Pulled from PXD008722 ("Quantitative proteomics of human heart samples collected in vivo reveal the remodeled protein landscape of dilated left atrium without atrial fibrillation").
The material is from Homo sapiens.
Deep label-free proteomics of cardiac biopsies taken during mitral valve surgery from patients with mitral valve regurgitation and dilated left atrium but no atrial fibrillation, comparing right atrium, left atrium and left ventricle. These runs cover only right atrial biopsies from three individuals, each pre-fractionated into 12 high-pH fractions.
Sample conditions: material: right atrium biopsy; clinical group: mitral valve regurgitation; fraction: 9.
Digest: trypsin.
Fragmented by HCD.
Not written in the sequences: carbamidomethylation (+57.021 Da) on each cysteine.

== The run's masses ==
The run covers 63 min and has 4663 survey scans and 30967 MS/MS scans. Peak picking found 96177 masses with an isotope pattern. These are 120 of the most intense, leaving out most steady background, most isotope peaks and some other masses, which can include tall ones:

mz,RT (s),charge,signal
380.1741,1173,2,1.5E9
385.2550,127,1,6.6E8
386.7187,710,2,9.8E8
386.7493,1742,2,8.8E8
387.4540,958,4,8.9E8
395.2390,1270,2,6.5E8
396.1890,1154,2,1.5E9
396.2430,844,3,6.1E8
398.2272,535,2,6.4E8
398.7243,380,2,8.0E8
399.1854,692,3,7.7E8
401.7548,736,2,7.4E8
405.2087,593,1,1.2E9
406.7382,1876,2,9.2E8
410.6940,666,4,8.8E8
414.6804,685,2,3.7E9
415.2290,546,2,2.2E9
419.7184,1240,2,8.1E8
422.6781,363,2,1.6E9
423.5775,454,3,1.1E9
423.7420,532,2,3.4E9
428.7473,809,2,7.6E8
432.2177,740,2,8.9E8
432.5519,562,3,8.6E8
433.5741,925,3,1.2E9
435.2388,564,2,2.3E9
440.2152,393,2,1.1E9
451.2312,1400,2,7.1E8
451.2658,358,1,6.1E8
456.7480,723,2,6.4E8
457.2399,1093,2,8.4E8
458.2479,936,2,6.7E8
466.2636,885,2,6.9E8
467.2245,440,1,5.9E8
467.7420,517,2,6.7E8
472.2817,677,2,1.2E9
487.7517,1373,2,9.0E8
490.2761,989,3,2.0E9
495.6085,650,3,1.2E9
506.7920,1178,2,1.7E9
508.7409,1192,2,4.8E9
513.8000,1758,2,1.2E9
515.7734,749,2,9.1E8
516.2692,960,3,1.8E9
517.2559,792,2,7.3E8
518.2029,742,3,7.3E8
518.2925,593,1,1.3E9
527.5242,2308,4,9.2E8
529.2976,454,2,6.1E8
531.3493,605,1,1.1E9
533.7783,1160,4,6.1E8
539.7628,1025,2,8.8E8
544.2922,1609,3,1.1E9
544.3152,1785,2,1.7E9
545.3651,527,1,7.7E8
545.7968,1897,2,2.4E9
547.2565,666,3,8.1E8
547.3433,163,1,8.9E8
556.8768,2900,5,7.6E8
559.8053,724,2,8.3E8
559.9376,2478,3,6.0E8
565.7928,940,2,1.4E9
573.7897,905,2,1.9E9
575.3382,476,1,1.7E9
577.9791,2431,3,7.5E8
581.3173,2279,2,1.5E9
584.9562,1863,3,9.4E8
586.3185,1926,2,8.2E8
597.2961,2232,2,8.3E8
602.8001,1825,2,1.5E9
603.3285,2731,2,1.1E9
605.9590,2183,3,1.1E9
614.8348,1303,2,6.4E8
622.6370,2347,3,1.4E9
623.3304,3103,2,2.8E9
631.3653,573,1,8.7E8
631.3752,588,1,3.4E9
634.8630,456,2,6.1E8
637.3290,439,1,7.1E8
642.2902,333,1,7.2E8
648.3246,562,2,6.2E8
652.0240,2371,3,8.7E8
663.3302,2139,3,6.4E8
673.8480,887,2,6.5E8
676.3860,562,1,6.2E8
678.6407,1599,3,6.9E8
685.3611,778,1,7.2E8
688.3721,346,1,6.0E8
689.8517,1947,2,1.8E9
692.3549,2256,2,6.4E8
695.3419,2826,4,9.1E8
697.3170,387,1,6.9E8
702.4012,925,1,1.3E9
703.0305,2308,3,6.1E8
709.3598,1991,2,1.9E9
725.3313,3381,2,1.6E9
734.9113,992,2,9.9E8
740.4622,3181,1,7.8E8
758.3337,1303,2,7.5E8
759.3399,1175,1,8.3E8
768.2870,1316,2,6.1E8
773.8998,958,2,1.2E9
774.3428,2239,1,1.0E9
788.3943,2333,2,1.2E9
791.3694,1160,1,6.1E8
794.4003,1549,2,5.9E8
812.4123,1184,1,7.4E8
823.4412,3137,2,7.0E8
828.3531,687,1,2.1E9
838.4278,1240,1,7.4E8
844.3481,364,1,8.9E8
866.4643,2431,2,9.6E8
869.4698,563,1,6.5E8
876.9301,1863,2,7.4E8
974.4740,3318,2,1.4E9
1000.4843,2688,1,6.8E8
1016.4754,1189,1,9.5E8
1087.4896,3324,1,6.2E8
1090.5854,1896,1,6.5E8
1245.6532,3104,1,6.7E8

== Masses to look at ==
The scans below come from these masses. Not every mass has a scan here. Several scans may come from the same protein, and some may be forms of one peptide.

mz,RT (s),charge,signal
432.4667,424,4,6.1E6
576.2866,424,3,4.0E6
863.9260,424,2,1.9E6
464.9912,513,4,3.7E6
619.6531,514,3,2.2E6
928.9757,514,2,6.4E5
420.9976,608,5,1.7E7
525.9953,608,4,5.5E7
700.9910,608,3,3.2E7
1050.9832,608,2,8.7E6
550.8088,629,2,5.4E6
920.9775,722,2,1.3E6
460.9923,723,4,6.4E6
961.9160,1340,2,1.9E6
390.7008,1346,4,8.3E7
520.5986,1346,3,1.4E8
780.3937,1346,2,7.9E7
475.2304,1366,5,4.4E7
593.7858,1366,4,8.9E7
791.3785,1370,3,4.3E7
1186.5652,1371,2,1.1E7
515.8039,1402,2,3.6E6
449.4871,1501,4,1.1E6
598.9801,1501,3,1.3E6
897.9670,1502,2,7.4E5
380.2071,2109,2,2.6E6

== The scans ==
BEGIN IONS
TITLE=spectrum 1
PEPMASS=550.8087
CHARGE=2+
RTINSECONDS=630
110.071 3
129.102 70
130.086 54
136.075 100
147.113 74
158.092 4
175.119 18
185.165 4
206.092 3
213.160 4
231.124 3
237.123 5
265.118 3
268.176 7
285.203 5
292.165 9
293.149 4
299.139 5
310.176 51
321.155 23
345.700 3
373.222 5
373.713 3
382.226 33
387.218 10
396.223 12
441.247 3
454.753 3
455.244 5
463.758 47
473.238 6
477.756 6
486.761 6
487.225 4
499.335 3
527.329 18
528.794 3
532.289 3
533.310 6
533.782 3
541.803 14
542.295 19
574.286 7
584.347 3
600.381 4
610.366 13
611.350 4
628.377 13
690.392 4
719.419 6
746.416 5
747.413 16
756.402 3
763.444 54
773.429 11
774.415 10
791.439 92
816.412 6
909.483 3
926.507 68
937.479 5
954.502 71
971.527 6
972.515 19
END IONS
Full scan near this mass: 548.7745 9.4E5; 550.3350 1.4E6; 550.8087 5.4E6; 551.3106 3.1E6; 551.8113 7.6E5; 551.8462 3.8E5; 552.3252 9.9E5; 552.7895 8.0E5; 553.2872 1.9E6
Candidate: KRLETYYK (99%)
What each peak is:
ion	m/z
y1-H2O	129.102
y1-NH3	130.086
immonium Y	136.075
y1	147.113
int. TY-CO	237.123
int. TY	265.118
b2-NH3	268.176
b2	285.203
y2-H2O	292.165
y2-NH3	293.149
y2	310.176
b6-H2O++	387.218
b6++	396.223
y3	473.238
b7++	477.756
y7++	486.761
a4	499.335
b4	527.329
precursor-H2O++	541.803
precursor-NH3++	542.295
y4	574.286
a5	600.381
b5-H2O	610.366
b5-NH3	611.350
b5	628.377
a6	763.444
b6-H2O	773.429
b6-NH3	774.415
b6	791.439
y6	816.412
a7	926.507
b7-NH3	937.479
b7	954.502
y7	972.515

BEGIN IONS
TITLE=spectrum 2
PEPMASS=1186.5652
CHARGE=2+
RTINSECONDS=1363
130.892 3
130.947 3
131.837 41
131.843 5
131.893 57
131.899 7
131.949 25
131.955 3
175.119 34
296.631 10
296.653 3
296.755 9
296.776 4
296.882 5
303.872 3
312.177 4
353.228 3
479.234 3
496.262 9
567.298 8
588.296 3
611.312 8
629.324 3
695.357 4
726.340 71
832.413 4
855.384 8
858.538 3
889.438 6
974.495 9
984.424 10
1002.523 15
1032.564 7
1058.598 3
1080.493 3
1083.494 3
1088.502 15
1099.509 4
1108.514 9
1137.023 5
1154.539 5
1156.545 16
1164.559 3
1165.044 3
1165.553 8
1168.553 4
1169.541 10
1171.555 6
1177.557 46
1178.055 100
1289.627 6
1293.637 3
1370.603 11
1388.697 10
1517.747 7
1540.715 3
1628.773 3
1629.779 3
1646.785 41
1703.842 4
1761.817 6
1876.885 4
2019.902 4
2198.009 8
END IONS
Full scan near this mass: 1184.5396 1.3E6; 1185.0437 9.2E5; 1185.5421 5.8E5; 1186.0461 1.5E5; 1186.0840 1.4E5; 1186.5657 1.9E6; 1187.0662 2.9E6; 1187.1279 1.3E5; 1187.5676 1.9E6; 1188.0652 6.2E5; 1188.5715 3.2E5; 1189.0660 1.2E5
Candidate: VPREEDEEVSAELGHQAPSHR (99%)
What each peak is:
ion	m/z
y1	175.119
y2	312.177
b3	353.228
y4-NH3	479.234
y4	496.262
y5	567.298
b5	611.312
y6	695.357
b6	726.340
y7	832.413
b7	855.384
y8	889.438
b8	984.424
y9	1002.523
b9	1083.494
y19++	1088.502
b20++	1099.509
y20++	1137.023
precursor-H2O++	1177.557
precursor-NH3++	1178.055
y12	1289.627
b12	1370.603
y13	1388.697
y14	1517.747
b14	1540.715
y15-H2O	1628.773
y15-H2O iso1	1629.779
y15	1646.785
y16	1761.817
y18	2019.902
b20	2198.009

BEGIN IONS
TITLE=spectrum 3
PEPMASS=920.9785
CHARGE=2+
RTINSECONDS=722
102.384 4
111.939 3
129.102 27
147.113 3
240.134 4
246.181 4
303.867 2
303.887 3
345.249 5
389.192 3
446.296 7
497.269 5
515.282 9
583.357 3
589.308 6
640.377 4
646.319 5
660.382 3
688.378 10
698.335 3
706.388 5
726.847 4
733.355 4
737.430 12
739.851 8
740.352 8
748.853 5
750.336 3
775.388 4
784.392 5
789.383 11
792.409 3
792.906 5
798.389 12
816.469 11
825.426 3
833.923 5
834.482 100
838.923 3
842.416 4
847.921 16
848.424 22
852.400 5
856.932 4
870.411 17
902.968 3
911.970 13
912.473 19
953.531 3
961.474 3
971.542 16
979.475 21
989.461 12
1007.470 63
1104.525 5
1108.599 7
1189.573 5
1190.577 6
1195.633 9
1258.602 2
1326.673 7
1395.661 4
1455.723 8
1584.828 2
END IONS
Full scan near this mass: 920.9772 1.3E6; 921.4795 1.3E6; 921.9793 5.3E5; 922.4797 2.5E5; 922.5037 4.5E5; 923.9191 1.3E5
Candidate: GSIKEMSHHPPGHTVVK (99%)
What each peak is:
ion	m/z
y1-H2O	129.102
y1	147.113
b3-H2O	240.134
y2	246.181
y3	345.249
int. HPPG	389.192
y4	446.296
b5-H2O	497.269
b5	515.282
y5	583.357
y11-H2O++	589.308
y6	640.377
b6	646.319
b13++	698.335
b7	733.355
y7	737.430
b14-H2O++	739.851
b14-H2O++ iso1	740.352
b14++	748.853
b15-H2O++	789.383
y14++	792.409
y14++ iso1	792.906
b15++	798.389
y8-H2O	816.469
y8	834.482
b16-H2O++	838.923
a8	842.416
b16++	847.921
b16++ iso1	848.424
b8-H2O	852.400
b8	870.411
precursor-H2O++	911.970
precursor-NH3++	912.473
y9-H2O	953.531
y9	971.542
a9	979.475
b9-H2O	989.461
b9	1007.470
b10	1104.525
y10	1108.599
y11	1195.633
b12	1258.602
y12	1326.673
b13	1395.661
y13	1455.723

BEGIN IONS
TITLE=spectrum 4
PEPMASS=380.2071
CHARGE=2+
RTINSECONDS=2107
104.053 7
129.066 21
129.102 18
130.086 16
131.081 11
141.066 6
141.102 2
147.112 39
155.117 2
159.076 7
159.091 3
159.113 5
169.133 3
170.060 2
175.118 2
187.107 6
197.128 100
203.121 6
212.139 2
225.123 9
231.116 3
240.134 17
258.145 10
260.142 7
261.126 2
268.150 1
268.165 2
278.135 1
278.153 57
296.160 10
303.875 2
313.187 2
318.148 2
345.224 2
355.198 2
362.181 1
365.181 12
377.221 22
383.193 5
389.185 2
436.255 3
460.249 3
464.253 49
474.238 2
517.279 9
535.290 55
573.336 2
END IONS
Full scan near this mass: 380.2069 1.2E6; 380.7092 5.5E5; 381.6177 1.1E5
Candidate: [Gln->pyro-Glu]-QIASVMK (99%)
What each peak is:
ion	m/z
immonium M	104.053
y1-H2O	129.102
y1-NH3	130.086
int. AS-CO	131.081
int. AS-H2O	141.066
y1	147.112
int. AS	159.076
int. SV-CO	159.113
int. SV	187.107
a2	197.128
int. VM-CO	203.121
b2	225.123
int. VM	231.116
int. ASV-H2O	240.134
int. ASV	258.145
y2-H2O	260.142
y2-NH3	261.126
y5++	268.150
a3	268.165
y2	278.153
b3	296.160
int. SVM	318.148
a4	355.198
b4-H2O	365.181
y3	377.221
b4	383.193
int. ASVM	389.185
y4	464.253
y5-H2O	517.279
y5	535.290

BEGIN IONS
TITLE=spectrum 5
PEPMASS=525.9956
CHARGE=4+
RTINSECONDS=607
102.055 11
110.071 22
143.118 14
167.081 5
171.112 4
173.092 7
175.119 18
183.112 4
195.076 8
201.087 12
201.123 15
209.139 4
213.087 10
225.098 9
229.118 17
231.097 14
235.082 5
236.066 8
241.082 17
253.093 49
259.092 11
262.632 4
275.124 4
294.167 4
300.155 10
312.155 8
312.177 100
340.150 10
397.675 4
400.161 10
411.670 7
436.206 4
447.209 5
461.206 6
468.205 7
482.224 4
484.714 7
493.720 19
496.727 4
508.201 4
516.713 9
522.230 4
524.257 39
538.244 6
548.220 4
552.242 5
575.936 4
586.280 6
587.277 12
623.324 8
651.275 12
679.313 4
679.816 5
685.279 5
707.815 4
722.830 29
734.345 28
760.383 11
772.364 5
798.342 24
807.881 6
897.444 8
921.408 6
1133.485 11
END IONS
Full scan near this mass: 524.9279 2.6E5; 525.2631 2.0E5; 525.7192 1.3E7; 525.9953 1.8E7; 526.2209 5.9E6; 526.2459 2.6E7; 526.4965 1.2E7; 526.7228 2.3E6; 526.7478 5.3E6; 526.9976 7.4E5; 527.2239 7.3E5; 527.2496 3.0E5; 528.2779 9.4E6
Candidate: EEVEAVSGEHHHHVPDHR (99%)
What each peak is:
ion	m/z
a1	102.055
immonium H	110.071
int. AV-CO	143.118
int. AV	171.112
int. EA-CO	173.092
y1	175.119
int. EA	201.087
int. EV-CO	201.123
int. PD	213.087
int. DH-CO	225.098
int. EV	229.118
a2	231.097
b2-H2O	241.082
int. DH	253.093
b2	259.092
y4++	262.632
int. HH	275.124
y2-H2O	294.167
int. VEA	300.155
int. VPD	312.155
y2	312.177
b3-H2O	340.150
y12+++	482.224
y4	524.257
y9++	586.280
y5	623.324
y11++	679.313
y11++ iso1	679.816
y12++	722.830
y6	760.383
y13++	772.364
y14++	807.881
y7	897.444

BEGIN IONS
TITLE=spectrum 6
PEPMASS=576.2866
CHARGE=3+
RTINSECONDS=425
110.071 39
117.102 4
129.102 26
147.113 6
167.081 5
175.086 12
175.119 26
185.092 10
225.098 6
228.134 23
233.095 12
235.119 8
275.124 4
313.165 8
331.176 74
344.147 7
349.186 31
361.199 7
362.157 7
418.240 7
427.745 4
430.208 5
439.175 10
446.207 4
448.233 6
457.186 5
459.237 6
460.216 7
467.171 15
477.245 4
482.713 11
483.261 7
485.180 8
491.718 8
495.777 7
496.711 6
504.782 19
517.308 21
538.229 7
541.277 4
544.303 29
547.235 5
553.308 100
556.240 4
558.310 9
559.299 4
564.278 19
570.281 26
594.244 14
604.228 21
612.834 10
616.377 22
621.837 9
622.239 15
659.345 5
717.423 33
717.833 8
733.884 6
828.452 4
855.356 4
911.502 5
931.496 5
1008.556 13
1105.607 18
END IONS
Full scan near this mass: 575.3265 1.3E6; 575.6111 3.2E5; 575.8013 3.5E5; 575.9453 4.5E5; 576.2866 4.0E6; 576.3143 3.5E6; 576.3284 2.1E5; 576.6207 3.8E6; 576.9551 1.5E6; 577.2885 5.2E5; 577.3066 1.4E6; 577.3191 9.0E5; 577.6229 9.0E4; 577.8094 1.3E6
Candidate: EMSHHPPGHTVVKDR (99%)
What each peak is:
ion	m/z
immonium H	110.071
y1	175.119
int. SH	225.098
a2	233.095
int. HP	235.119
int. HH	275.124
int. SHH-H2O	344.147
int. SHH	362.157
y3	418.240
y7++	427.745
a4	457.186
b4-H2O	467.171
b4	485.180
y9-H2O++	495.777
b9-H2O++	496.711
y9++	504.782
y4	517.308
y10-H2O++	544.303
b10-H2O++	547.235
y10++	553.308
b10++	556.240
precursor-H2O+++	570.281
a5	594.244
b5-H2O	604.228
y11-H2O++	612.834
y5	616.377
y11++	621.837
b5	622.239
y6	717.423
y13++	733.884
b8-H2O	855.356
y8	911.502
y9	1008.556
y10	1105.607

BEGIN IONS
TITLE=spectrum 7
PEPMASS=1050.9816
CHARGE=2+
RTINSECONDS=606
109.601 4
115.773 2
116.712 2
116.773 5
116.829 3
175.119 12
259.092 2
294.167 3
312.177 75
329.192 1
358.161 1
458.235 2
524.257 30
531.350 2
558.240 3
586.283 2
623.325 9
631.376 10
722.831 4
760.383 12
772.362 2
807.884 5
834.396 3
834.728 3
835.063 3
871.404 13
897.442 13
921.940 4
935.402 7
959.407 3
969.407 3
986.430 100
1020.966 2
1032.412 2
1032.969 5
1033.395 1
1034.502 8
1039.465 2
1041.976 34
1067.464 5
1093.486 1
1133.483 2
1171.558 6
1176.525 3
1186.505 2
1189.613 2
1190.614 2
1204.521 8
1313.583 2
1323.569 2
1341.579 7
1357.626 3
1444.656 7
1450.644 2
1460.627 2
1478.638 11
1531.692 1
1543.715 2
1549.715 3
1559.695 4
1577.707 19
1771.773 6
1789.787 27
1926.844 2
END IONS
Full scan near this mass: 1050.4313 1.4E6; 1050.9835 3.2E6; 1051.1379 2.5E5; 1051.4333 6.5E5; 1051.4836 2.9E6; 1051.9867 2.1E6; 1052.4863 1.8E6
Same neutral mass as scan 5, at another charge and at about the same time. Recurring here: that scan's y4, y5, y6, y7, y9++, y12++, y13++ and y14++.
Candidate: EEVEAVSGEHHHHVPDHR (99%)
What each peak is:
ion	m/z
y1	175.119
b2	259.092
y2-H2O	294.167
y2	312.177
b3	358.161
y4	524.257
b5	558.240
y9++	586.283
y5	623.325
y12++	722.831
y6	760.383
y13++	772.362
y14++	807.884
y7	897.442
y16++	921.940
y8	1034.502
a10	1039.465
precursor-H2O++	1041.976
b10	1067.464
y9	1171.558
a11	1176.525
b11-H2O	1186.505
b11	1204.521
a12	1313.583
b12-H2O	1323.569
b12	1341.579
y11	1357.626
y12	1444.656
a13	1450.644
b13-H2O	1460.627
b13	1478.638
y13	1543.715
a14	1549.715
b14-H2O	1559.695
b14	1577.707
b16-H2O	1771.773
b16	1789.787
b17	1926.844

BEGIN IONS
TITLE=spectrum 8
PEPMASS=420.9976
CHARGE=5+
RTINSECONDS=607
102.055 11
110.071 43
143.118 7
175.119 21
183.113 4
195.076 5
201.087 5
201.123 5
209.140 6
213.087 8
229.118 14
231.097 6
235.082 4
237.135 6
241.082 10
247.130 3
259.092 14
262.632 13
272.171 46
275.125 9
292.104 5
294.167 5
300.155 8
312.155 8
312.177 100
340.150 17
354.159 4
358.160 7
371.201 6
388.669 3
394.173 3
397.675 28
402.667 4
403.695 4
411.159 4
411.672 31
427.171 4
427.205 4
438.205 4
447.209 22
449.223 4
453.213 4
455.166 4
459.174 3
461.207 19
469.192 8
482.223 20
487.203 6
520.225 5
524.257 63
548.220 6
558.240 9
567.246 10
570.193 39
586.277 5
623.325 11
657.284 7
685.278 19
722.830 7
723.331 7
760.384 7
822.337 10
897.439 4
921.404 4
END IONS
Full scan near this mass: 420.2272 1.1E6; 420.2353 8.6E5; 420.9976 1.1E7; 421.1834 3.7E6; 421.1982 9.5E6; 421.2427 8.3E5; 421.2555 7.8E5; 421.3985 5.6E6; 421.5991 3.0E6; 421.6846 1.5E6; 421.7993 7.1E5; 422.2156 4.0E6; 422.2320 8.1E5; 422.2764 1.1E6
Same neutral mass as scan 5, at another charge and at about the same time. The peaks in common include that scan's y4, y4++, y5, y6, y7, y9++, y12++ and y12+++.
Candidate: EEVEAVSGEHHHHVPDHR (99%)
What each peak is:
ion	m/z
a1	102.055
immonium H	110.071
y1	175.119
int. EA	201.087
int. EV-CO	201.123
int. HV-CO	209.140
int. PD	213.087
int. EV	229.118
a2	231.097
int. HV	237.135
b2-H2O	241.082
int. HH-CO	247.130
b2	259.092
y4++	262.632
int. HH	275.125
y2-H2O	294.167
int. VEA	300.155
int. VPD	312.155
y2	312.177
b3-H2O	340.150
b3	358.160
int. SGEH	411.159
y3	427.205
y7++	449.223
y11+++	453.213
b4-H2O	469.192
y12+++	482.223
b4	487.203
y4	524.257
b5	558.240
y9++	586.277
y5	623.325
y12++	722.830
y12++ iso1	723.331
y6	760.384
y7	897.439

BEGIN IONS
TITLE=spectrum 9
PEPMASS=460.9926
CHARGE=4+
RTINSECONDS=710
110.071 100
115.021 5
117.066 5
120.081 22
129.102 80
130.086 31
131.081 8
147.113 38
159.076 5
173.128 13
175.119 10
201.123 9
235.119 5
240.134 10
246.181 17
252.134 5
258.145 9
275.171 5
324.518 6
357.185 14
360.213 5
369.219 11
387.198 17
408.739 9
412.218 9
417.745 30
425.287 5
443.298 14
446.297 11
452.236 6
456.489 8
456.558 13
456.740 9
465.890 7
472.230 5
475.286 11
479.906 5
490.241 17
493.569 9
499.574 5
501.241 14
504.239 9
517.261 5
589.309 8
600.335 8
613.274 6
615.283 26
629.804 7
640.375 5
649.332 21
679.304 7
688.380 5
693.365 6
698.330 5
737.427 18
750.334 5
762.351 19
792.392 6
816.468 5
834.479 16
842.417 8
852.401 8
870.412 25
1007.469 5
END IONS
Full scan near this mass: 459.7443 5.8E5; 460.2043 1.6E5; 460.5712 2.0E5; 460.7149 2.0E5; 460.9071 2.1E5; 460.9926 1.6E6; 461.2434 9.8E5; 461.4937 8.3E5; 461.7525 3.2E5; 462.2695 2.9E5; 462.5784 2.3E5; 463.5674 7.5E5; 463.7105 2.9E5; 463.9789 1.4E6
The same neutral mass as scan 3, in a different charge state and at about the same time. Recurring here: that scan's b9, b13++, y1, y2, y4, y6, y7 and y8.
Candidate: GSIKEMSHHPPGHTVVK (99%)
What each peak is:
ion	m/z
immonium H	110.071
a2	117.066
y1-H2O	129.102
y1-NH3	130.086
y1	147.113
y3++	173.128
int. SI	201.123
int. HP	235.119
b3-H2O	240.134
y2	246.181
int. PPG	252.134
b3	258.145
y9+++	324.518
y7-H2O++	360.213
y7++	369.219
y8-H2O++	408.739
y8++	417.745
y4	446.297
precursor-H2O++++	456.489
precursor-NH3++++	456.740
b13+++	465.890
int. PPGHT	490.241
b14+++	499.574
b9++	504.239
y11-H2O++	589.309
b12++	629.804
y6	640.375
b13++	698.330
y7	737.427
y8-H2O	816.468
y8	834.479
a8	842.417
b8-H2O	852.401
b8	870.412
b9	1007.469

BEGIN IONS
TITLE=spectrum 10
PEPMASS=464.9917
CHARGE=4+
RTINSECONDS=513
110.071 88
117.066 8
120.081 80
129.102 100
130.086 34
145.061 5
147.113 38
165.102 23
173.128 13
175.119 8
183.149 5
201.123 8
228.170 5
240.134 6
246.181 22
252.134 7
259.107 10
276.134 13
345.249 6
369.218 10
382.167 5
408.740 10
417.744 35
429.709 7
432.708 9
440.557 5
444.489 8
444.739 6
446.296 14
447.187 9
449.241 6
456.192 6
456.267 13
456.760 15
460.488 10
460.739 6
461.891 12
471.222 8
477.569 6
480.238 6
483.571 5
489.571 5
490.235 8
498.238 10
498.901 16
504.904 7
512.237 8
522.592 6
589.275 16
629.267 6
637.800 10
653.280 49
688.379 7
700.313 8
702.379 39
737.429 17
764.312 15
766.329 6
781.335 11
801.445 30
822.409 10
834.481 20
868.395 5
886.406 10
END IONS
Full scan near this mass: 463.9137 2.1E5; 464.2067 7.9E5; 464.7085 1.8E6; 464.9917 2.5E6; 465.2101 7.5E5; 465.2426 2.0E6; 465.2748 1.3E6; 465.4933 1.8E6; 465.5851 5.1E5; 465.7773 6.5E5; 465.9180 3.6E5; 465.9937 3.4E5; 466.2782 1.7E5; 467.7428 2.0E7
Against scan 3, this peptide measures about 16.00 Da heavier. Shared peaks include scan 3's y1, y2, y3, y4, y7 and y8. Moved by the same mass: that scan's b8 to 886.406.
Candidate: GSIKEM[Oxidation]SHHPPGHTVVK (99%)
What each peak is:
ion	m/z
immonium H	110.071
a2	117.066
y1-H2O	129.102
y1-NH3	130.086
b2	145.061
y1	147.113
y3++	173.128
y2-H2O	228.170
b3-H2O	240.134
y2	246.181
int. PPG	252.134
y3	345.249
y7++	369.218
y8-H2O++	408.740
y8++	417.744
y4	446.296
precursor-H2O++++	460.488
precursor-NH3++++	460.739
b13+++	471.222
b14+++	504.904
b9++	512.237
b12++	637.800
y7	737.429
b8-CH4SO	822.409
y8	834.481
b8-H2O	868.395
b8	886.406

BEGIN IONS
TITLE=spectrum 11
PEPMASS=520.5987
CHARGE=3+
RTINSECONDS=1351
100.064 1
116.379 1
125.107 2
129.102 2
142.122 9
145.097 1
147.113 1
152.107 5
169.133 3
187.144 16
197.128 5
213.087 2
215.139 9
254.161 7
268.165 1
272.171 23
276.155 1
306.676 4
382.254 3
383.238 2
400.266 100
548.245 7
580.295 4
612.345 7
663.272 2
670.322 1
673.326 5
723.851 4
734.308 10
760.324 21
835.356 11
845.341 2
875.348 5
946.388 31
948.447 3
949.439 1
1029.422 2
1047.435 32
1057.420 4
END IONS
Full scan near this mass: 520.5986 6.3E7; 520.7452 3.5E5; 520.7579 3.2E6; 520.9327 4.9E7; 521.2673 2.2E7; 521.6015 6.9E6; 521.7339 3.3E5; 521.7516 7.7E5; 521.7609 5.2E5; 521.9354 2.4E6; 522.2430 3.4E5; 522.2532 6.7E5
Candidate: LTADFREDPDPRK (99%)
What each peak is:
ion	m/z
y1-H2O	129.102
y1	147.113
a2	187.144
b2-H2O	197.128
int. DP	213.087
b2	215.139
int. PR	254.161
b3-H2O	268.165
y5++	306.676
y3-H2O	382.254
y3-NH3	383.238
y3	400.266
int. DFRE	548.245
y9++	580.295
y5	612.345
y11++	673.326
y12++	723.851
b8	948.447

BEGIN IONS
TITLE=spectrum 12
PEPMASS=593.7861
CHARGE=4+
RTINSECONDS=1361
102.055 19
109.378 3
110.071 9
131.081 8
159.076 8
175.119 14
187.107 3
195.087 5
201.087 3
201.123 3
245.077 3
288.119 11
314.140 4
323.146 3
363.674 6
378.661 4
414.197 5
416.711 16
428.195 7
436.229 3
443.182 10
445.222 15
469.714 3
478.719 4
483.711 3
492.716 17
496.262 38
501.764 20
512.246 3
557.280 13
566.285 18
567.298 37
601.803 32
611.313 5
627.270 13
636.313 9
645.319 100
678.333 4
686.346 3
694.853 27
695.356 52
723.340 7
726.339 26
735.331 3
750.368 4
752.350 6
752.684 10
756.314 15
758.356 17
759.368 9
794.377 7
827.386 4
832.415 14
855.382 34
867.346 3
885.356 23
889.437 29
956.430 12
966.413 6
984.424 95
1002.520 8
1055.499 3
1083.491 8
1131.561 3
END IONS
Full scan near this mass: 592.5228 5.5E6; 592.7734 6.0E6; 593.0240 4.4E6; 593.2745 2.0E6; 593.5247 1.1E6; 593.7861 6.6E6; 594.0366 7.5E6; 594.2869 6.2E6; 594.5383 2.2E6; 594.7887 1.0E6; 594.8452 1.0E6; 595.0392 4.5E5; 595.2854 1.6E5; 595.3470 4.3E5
The same neutral mass as scan 2, in a different charge state and at about the same time. Recurring here: scan 2's b9, y1, y4, y5, y6, y7, y8 and y9.
Candidate: VPREEDEEVSAELGHQAPSHR (99%)
What each peak is:
ion	m/z
immonium E	102.055
immonium H	110.071
int. SA-CO	131.081
int. SA	159.076
y1	175.119
int. VS	187.107
int. GH	195.087
int. AE	201.087
int. ED	245.077
int. SAE	288.119
int. GHQ	323.146
b6++	363.674
y7++	416.711
b7++	428.195
int. LGHQ	436.229
y8++	445.222
b8-H2O++	483.711
b8++	492.716
y4	496.262
y9++	501.764
int. PREE	512.246
y10-H2O++	557.280
y10++	566.285
y5	567.298
y11++	601.803
b5	611.313
int. PREED	627.270
y12-H2O++	636.313
y12++	645.319
y6-NH3	678.333
y13-NH3++	686.346
y13++	694.853
y6	695.356
b6	726.339
y14-H2O++	750.368
int. PREEDE	756.314
y20+++	758.356
y14++	759.368
a7	827.386
y7	832.415
b7	855.382
y8	889.437
a8	956.430
b8-H2O	966.413
b8	984.424
y9	1002.520
a9	1055.499
b9	1083.491
y10	1131.561

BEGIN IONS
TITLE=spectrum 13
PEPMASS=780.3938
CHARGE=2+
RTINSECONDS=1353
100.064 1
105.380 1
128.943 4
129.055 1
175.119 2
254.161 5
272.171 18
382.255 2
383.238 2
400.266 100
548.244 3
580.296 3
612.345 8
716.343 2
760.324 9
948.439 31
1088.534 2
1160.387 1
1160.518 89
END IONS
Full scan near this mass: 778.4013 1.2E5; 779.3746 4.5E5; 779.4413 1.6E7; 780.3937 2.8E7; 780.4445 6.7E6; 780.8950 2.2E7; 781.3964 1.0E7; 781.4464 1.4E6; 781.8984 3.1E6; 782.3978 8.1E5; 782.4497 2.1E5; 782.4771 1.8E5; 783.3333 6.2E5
The same neutral mass as scan 11, at another charge and at about the same time. The peaks in common include that scan's b8, y3, y5 and y9++.
Candidate: LTADFREDPDPRK (90%)
What each peak is:
ion	m/z
int. PR	254.161
y3-H2O	382.255
y3-NH3	383.238
y3	400.266
int. DFRE	548.244
y9++	580.296
y5	612.345
b8	948.439
b10	1160.518

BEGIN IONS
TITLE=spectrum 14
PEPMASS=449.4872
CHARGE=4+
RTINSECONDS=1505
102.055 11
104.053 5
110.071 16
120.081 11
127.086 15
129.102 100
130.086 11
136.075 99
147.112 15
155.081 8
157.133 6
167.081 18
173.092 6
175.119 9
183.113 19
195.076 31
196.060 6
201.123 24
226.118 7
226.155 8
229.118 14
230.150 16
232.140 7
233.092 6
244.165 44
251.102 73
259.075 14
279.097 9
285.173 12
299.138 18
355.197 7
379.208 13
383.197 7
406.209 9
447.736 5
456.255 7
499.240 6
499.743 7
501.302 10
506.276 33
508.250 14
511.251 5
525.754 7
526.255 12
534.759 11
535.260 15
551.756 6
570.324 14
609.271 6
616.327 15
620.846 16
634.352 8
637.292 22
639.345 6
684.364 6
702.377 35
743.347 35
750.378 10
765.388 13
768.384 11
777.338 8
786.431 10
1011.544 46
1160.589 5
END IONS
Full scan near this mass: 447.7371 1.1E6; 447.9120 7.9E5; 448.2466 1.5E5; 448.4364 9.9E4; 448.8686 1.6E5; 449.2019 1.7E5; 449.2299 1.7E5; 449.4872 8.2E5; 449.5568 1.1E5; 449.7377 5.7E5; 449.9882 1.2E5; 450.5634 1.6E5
Candidate: LDYYTKPQGLDKEPK (99%)
What each peak is:
ion	m/z
immonium E	102.055
y1-H2O	129.102
y1-NH3	130.086
immonium Y	136.075
y1	147.112
a2	201.123
y2-H2O	226.155
b2	229.118
y2	244.165
y3-H2O	355.197
y4	501.302
y9++	506.276
int. PQGLD	511.251
y10++	570.324
y5	616.327
y11++	620.846
int. PQGLDK	639.345
y12++	702.377
y7	786.431
y9	1011.544
Probably mixed in: EM[Oxidation]ATMKEEFGR [z=3] - y1 175.119, y2 232.140, y3 379.208, y4 508.250, y5 637.292, y6 765.388

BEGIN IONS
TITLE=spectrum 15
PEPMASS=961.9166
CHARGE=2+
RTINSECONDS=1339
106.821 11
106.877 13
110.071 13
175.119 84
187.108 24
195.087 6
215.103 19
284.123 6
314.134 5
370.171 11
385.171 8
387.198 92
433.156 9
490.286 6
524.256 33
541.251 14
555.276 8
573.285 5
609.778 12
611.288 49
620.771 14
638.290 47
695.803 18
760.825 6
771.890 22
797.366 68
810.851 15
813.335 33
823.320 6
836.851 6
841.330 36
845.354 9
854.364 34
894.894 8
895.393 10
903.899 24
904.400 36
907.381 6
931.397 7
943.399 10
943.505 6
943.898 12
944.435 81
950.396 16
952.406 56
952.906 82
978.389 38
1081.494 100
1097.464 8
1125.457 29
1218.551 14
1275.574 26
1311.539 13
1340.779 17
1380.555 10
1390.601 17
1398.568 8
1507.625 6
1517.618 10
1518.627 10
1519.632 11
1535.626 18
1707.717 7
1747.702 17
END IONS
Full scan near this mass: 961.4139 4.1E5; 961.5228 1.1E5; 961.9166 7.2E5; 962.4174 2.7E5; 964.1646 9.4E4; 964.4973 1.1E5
Candidate: DVSTEN[Deamidated]GHHFWSHPDR with an M+1 precursor (90%)
What each peak is:
ion	m/z
immonium H	110.071
y1	175.119
a2	187.108
int. GH	195.087
b2	215.103
b3-H2O	284.123
y3-NH3	370.171
b4-H2O	385.171
y3	387.198
int. STEN[Deamidated]	433.156
y4	524.256
y8++	541.251
y9++	609.778
y5	611.288
y10++	638.290
y11++	695.803
y6	797.366
y13++	810.851
a8	813.335
b8-H2O	823.320
b8	841.330
y14-H2O++	845.354
y14++	854.364
y15-H2O++	894.894
y15-NH3++	895.393
y15++	903.899
y15++ iso1	904.400
y7	944.435
a9	950.396
precursor-H2O++	952.406
precursor-NH3++	952.906
b9	978.389
y8	1081.494
a10	1097.464
b10	1125.457
y9	1218.551
y10	1275.574
b11	1311.539
b12-H2O	1380.555
y11	1390.601
b12	1398.568
a13	1507.625
b13-H2O	1517.618
b13-H2O iso1	1518.627
y12	1519.632
b13	1535.626
y14	1707.717
b15	1747.702

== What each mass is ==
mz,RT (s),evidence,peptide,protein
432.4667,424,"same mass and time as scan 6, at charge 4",EMSHHPPGHTVVKDR,HRC
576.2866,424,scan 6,EMSHHPPGHTVVKDR,HRC
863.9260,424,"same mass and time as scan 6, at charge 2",EMSHHPPGHTVVKDR,HRC
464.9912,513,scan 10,GSIKEM[Oxidation]SHHPPGHTVVK,HRC
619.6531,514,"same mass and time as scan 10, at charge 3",GSIKEM[Oxidation]SHHPPGHTVVK,HRC
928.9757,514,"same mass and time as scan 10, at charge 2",GSIKEM[Oxidation]SHHPPGHTVVK,HRC
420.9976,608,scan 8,EEVEAVSGEHHHHVPDHR,HRC
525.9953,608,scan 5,EEVEAVSGEHHHHVPDHR,HRC
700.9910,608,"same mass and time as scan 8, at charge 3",EEVEAVSGEHHHHVPDHR,HRC
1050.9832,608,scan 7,EEVEAVSGEHHHHVPDHR,HRC
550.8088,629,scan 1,KRLETYYK,AK1
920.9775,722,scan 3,GSIKEMSHHPPGHTVVK,HRC
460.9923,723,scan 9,GSIKEMSHHPPGHTVVK,HRC
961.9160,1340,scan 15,DVSTEN[Deamidated]GHHFWSHPDR with an M+1 precursor,HRC
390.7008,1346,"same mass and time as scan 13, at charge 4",LTADFREDPDPRK,GOT1
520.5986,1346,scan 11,LTADFREDPDPRK,GOT1
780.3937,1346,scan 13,LTADFREDPDPRK,GOT1
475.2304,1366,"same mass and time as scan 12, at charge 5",VPREEDEEVSAELGHQAPSHR,HRC
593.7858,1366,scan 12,VPREEDEEVSAELGHQAPSHR,HRC
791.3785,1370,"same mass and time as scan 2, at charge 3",VPREEDEEVSAELGHQAPSHR,HRC
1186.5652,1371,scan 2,VPREEDEEVSAELGHQAPSHR,HRC
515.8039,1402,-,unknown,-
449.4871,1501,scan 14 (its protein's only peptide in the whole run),LDYYTKPQGLDKEPK,ANKMY2 (rests on one peptide)
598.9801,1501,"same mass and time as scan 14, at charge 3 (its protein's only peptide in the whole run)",LDYYTKPQGLDKEPK,ANKMY2 (rests on one peptide)
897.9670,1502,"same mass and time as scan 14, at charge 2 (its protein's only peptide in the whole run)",LDYYTKPQGLDKEPK,ANKMY2 (rests on one peptide)
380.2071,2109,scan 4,[Gln->pyro-Glu]-QIASVMK,GOT1

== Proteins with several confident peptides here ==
- Scans 2, 3, 5, 6, 7, 8, 9, 10, 12 and 15: 5 peptides of Sarcoplasmic reticulum histidine-rich calcium-binding protein (HRC, P23327). These scans cover residues 73-88, 327-344, 422-442 and 456-474 of its 699 residues.
- Scans 4, 11 and 13: 2 peptides of Aspartate aminotransferase, cytoplasmic (GOT1, P17174). These scans cover residues 21-33 and 208-214 of its 413 residues.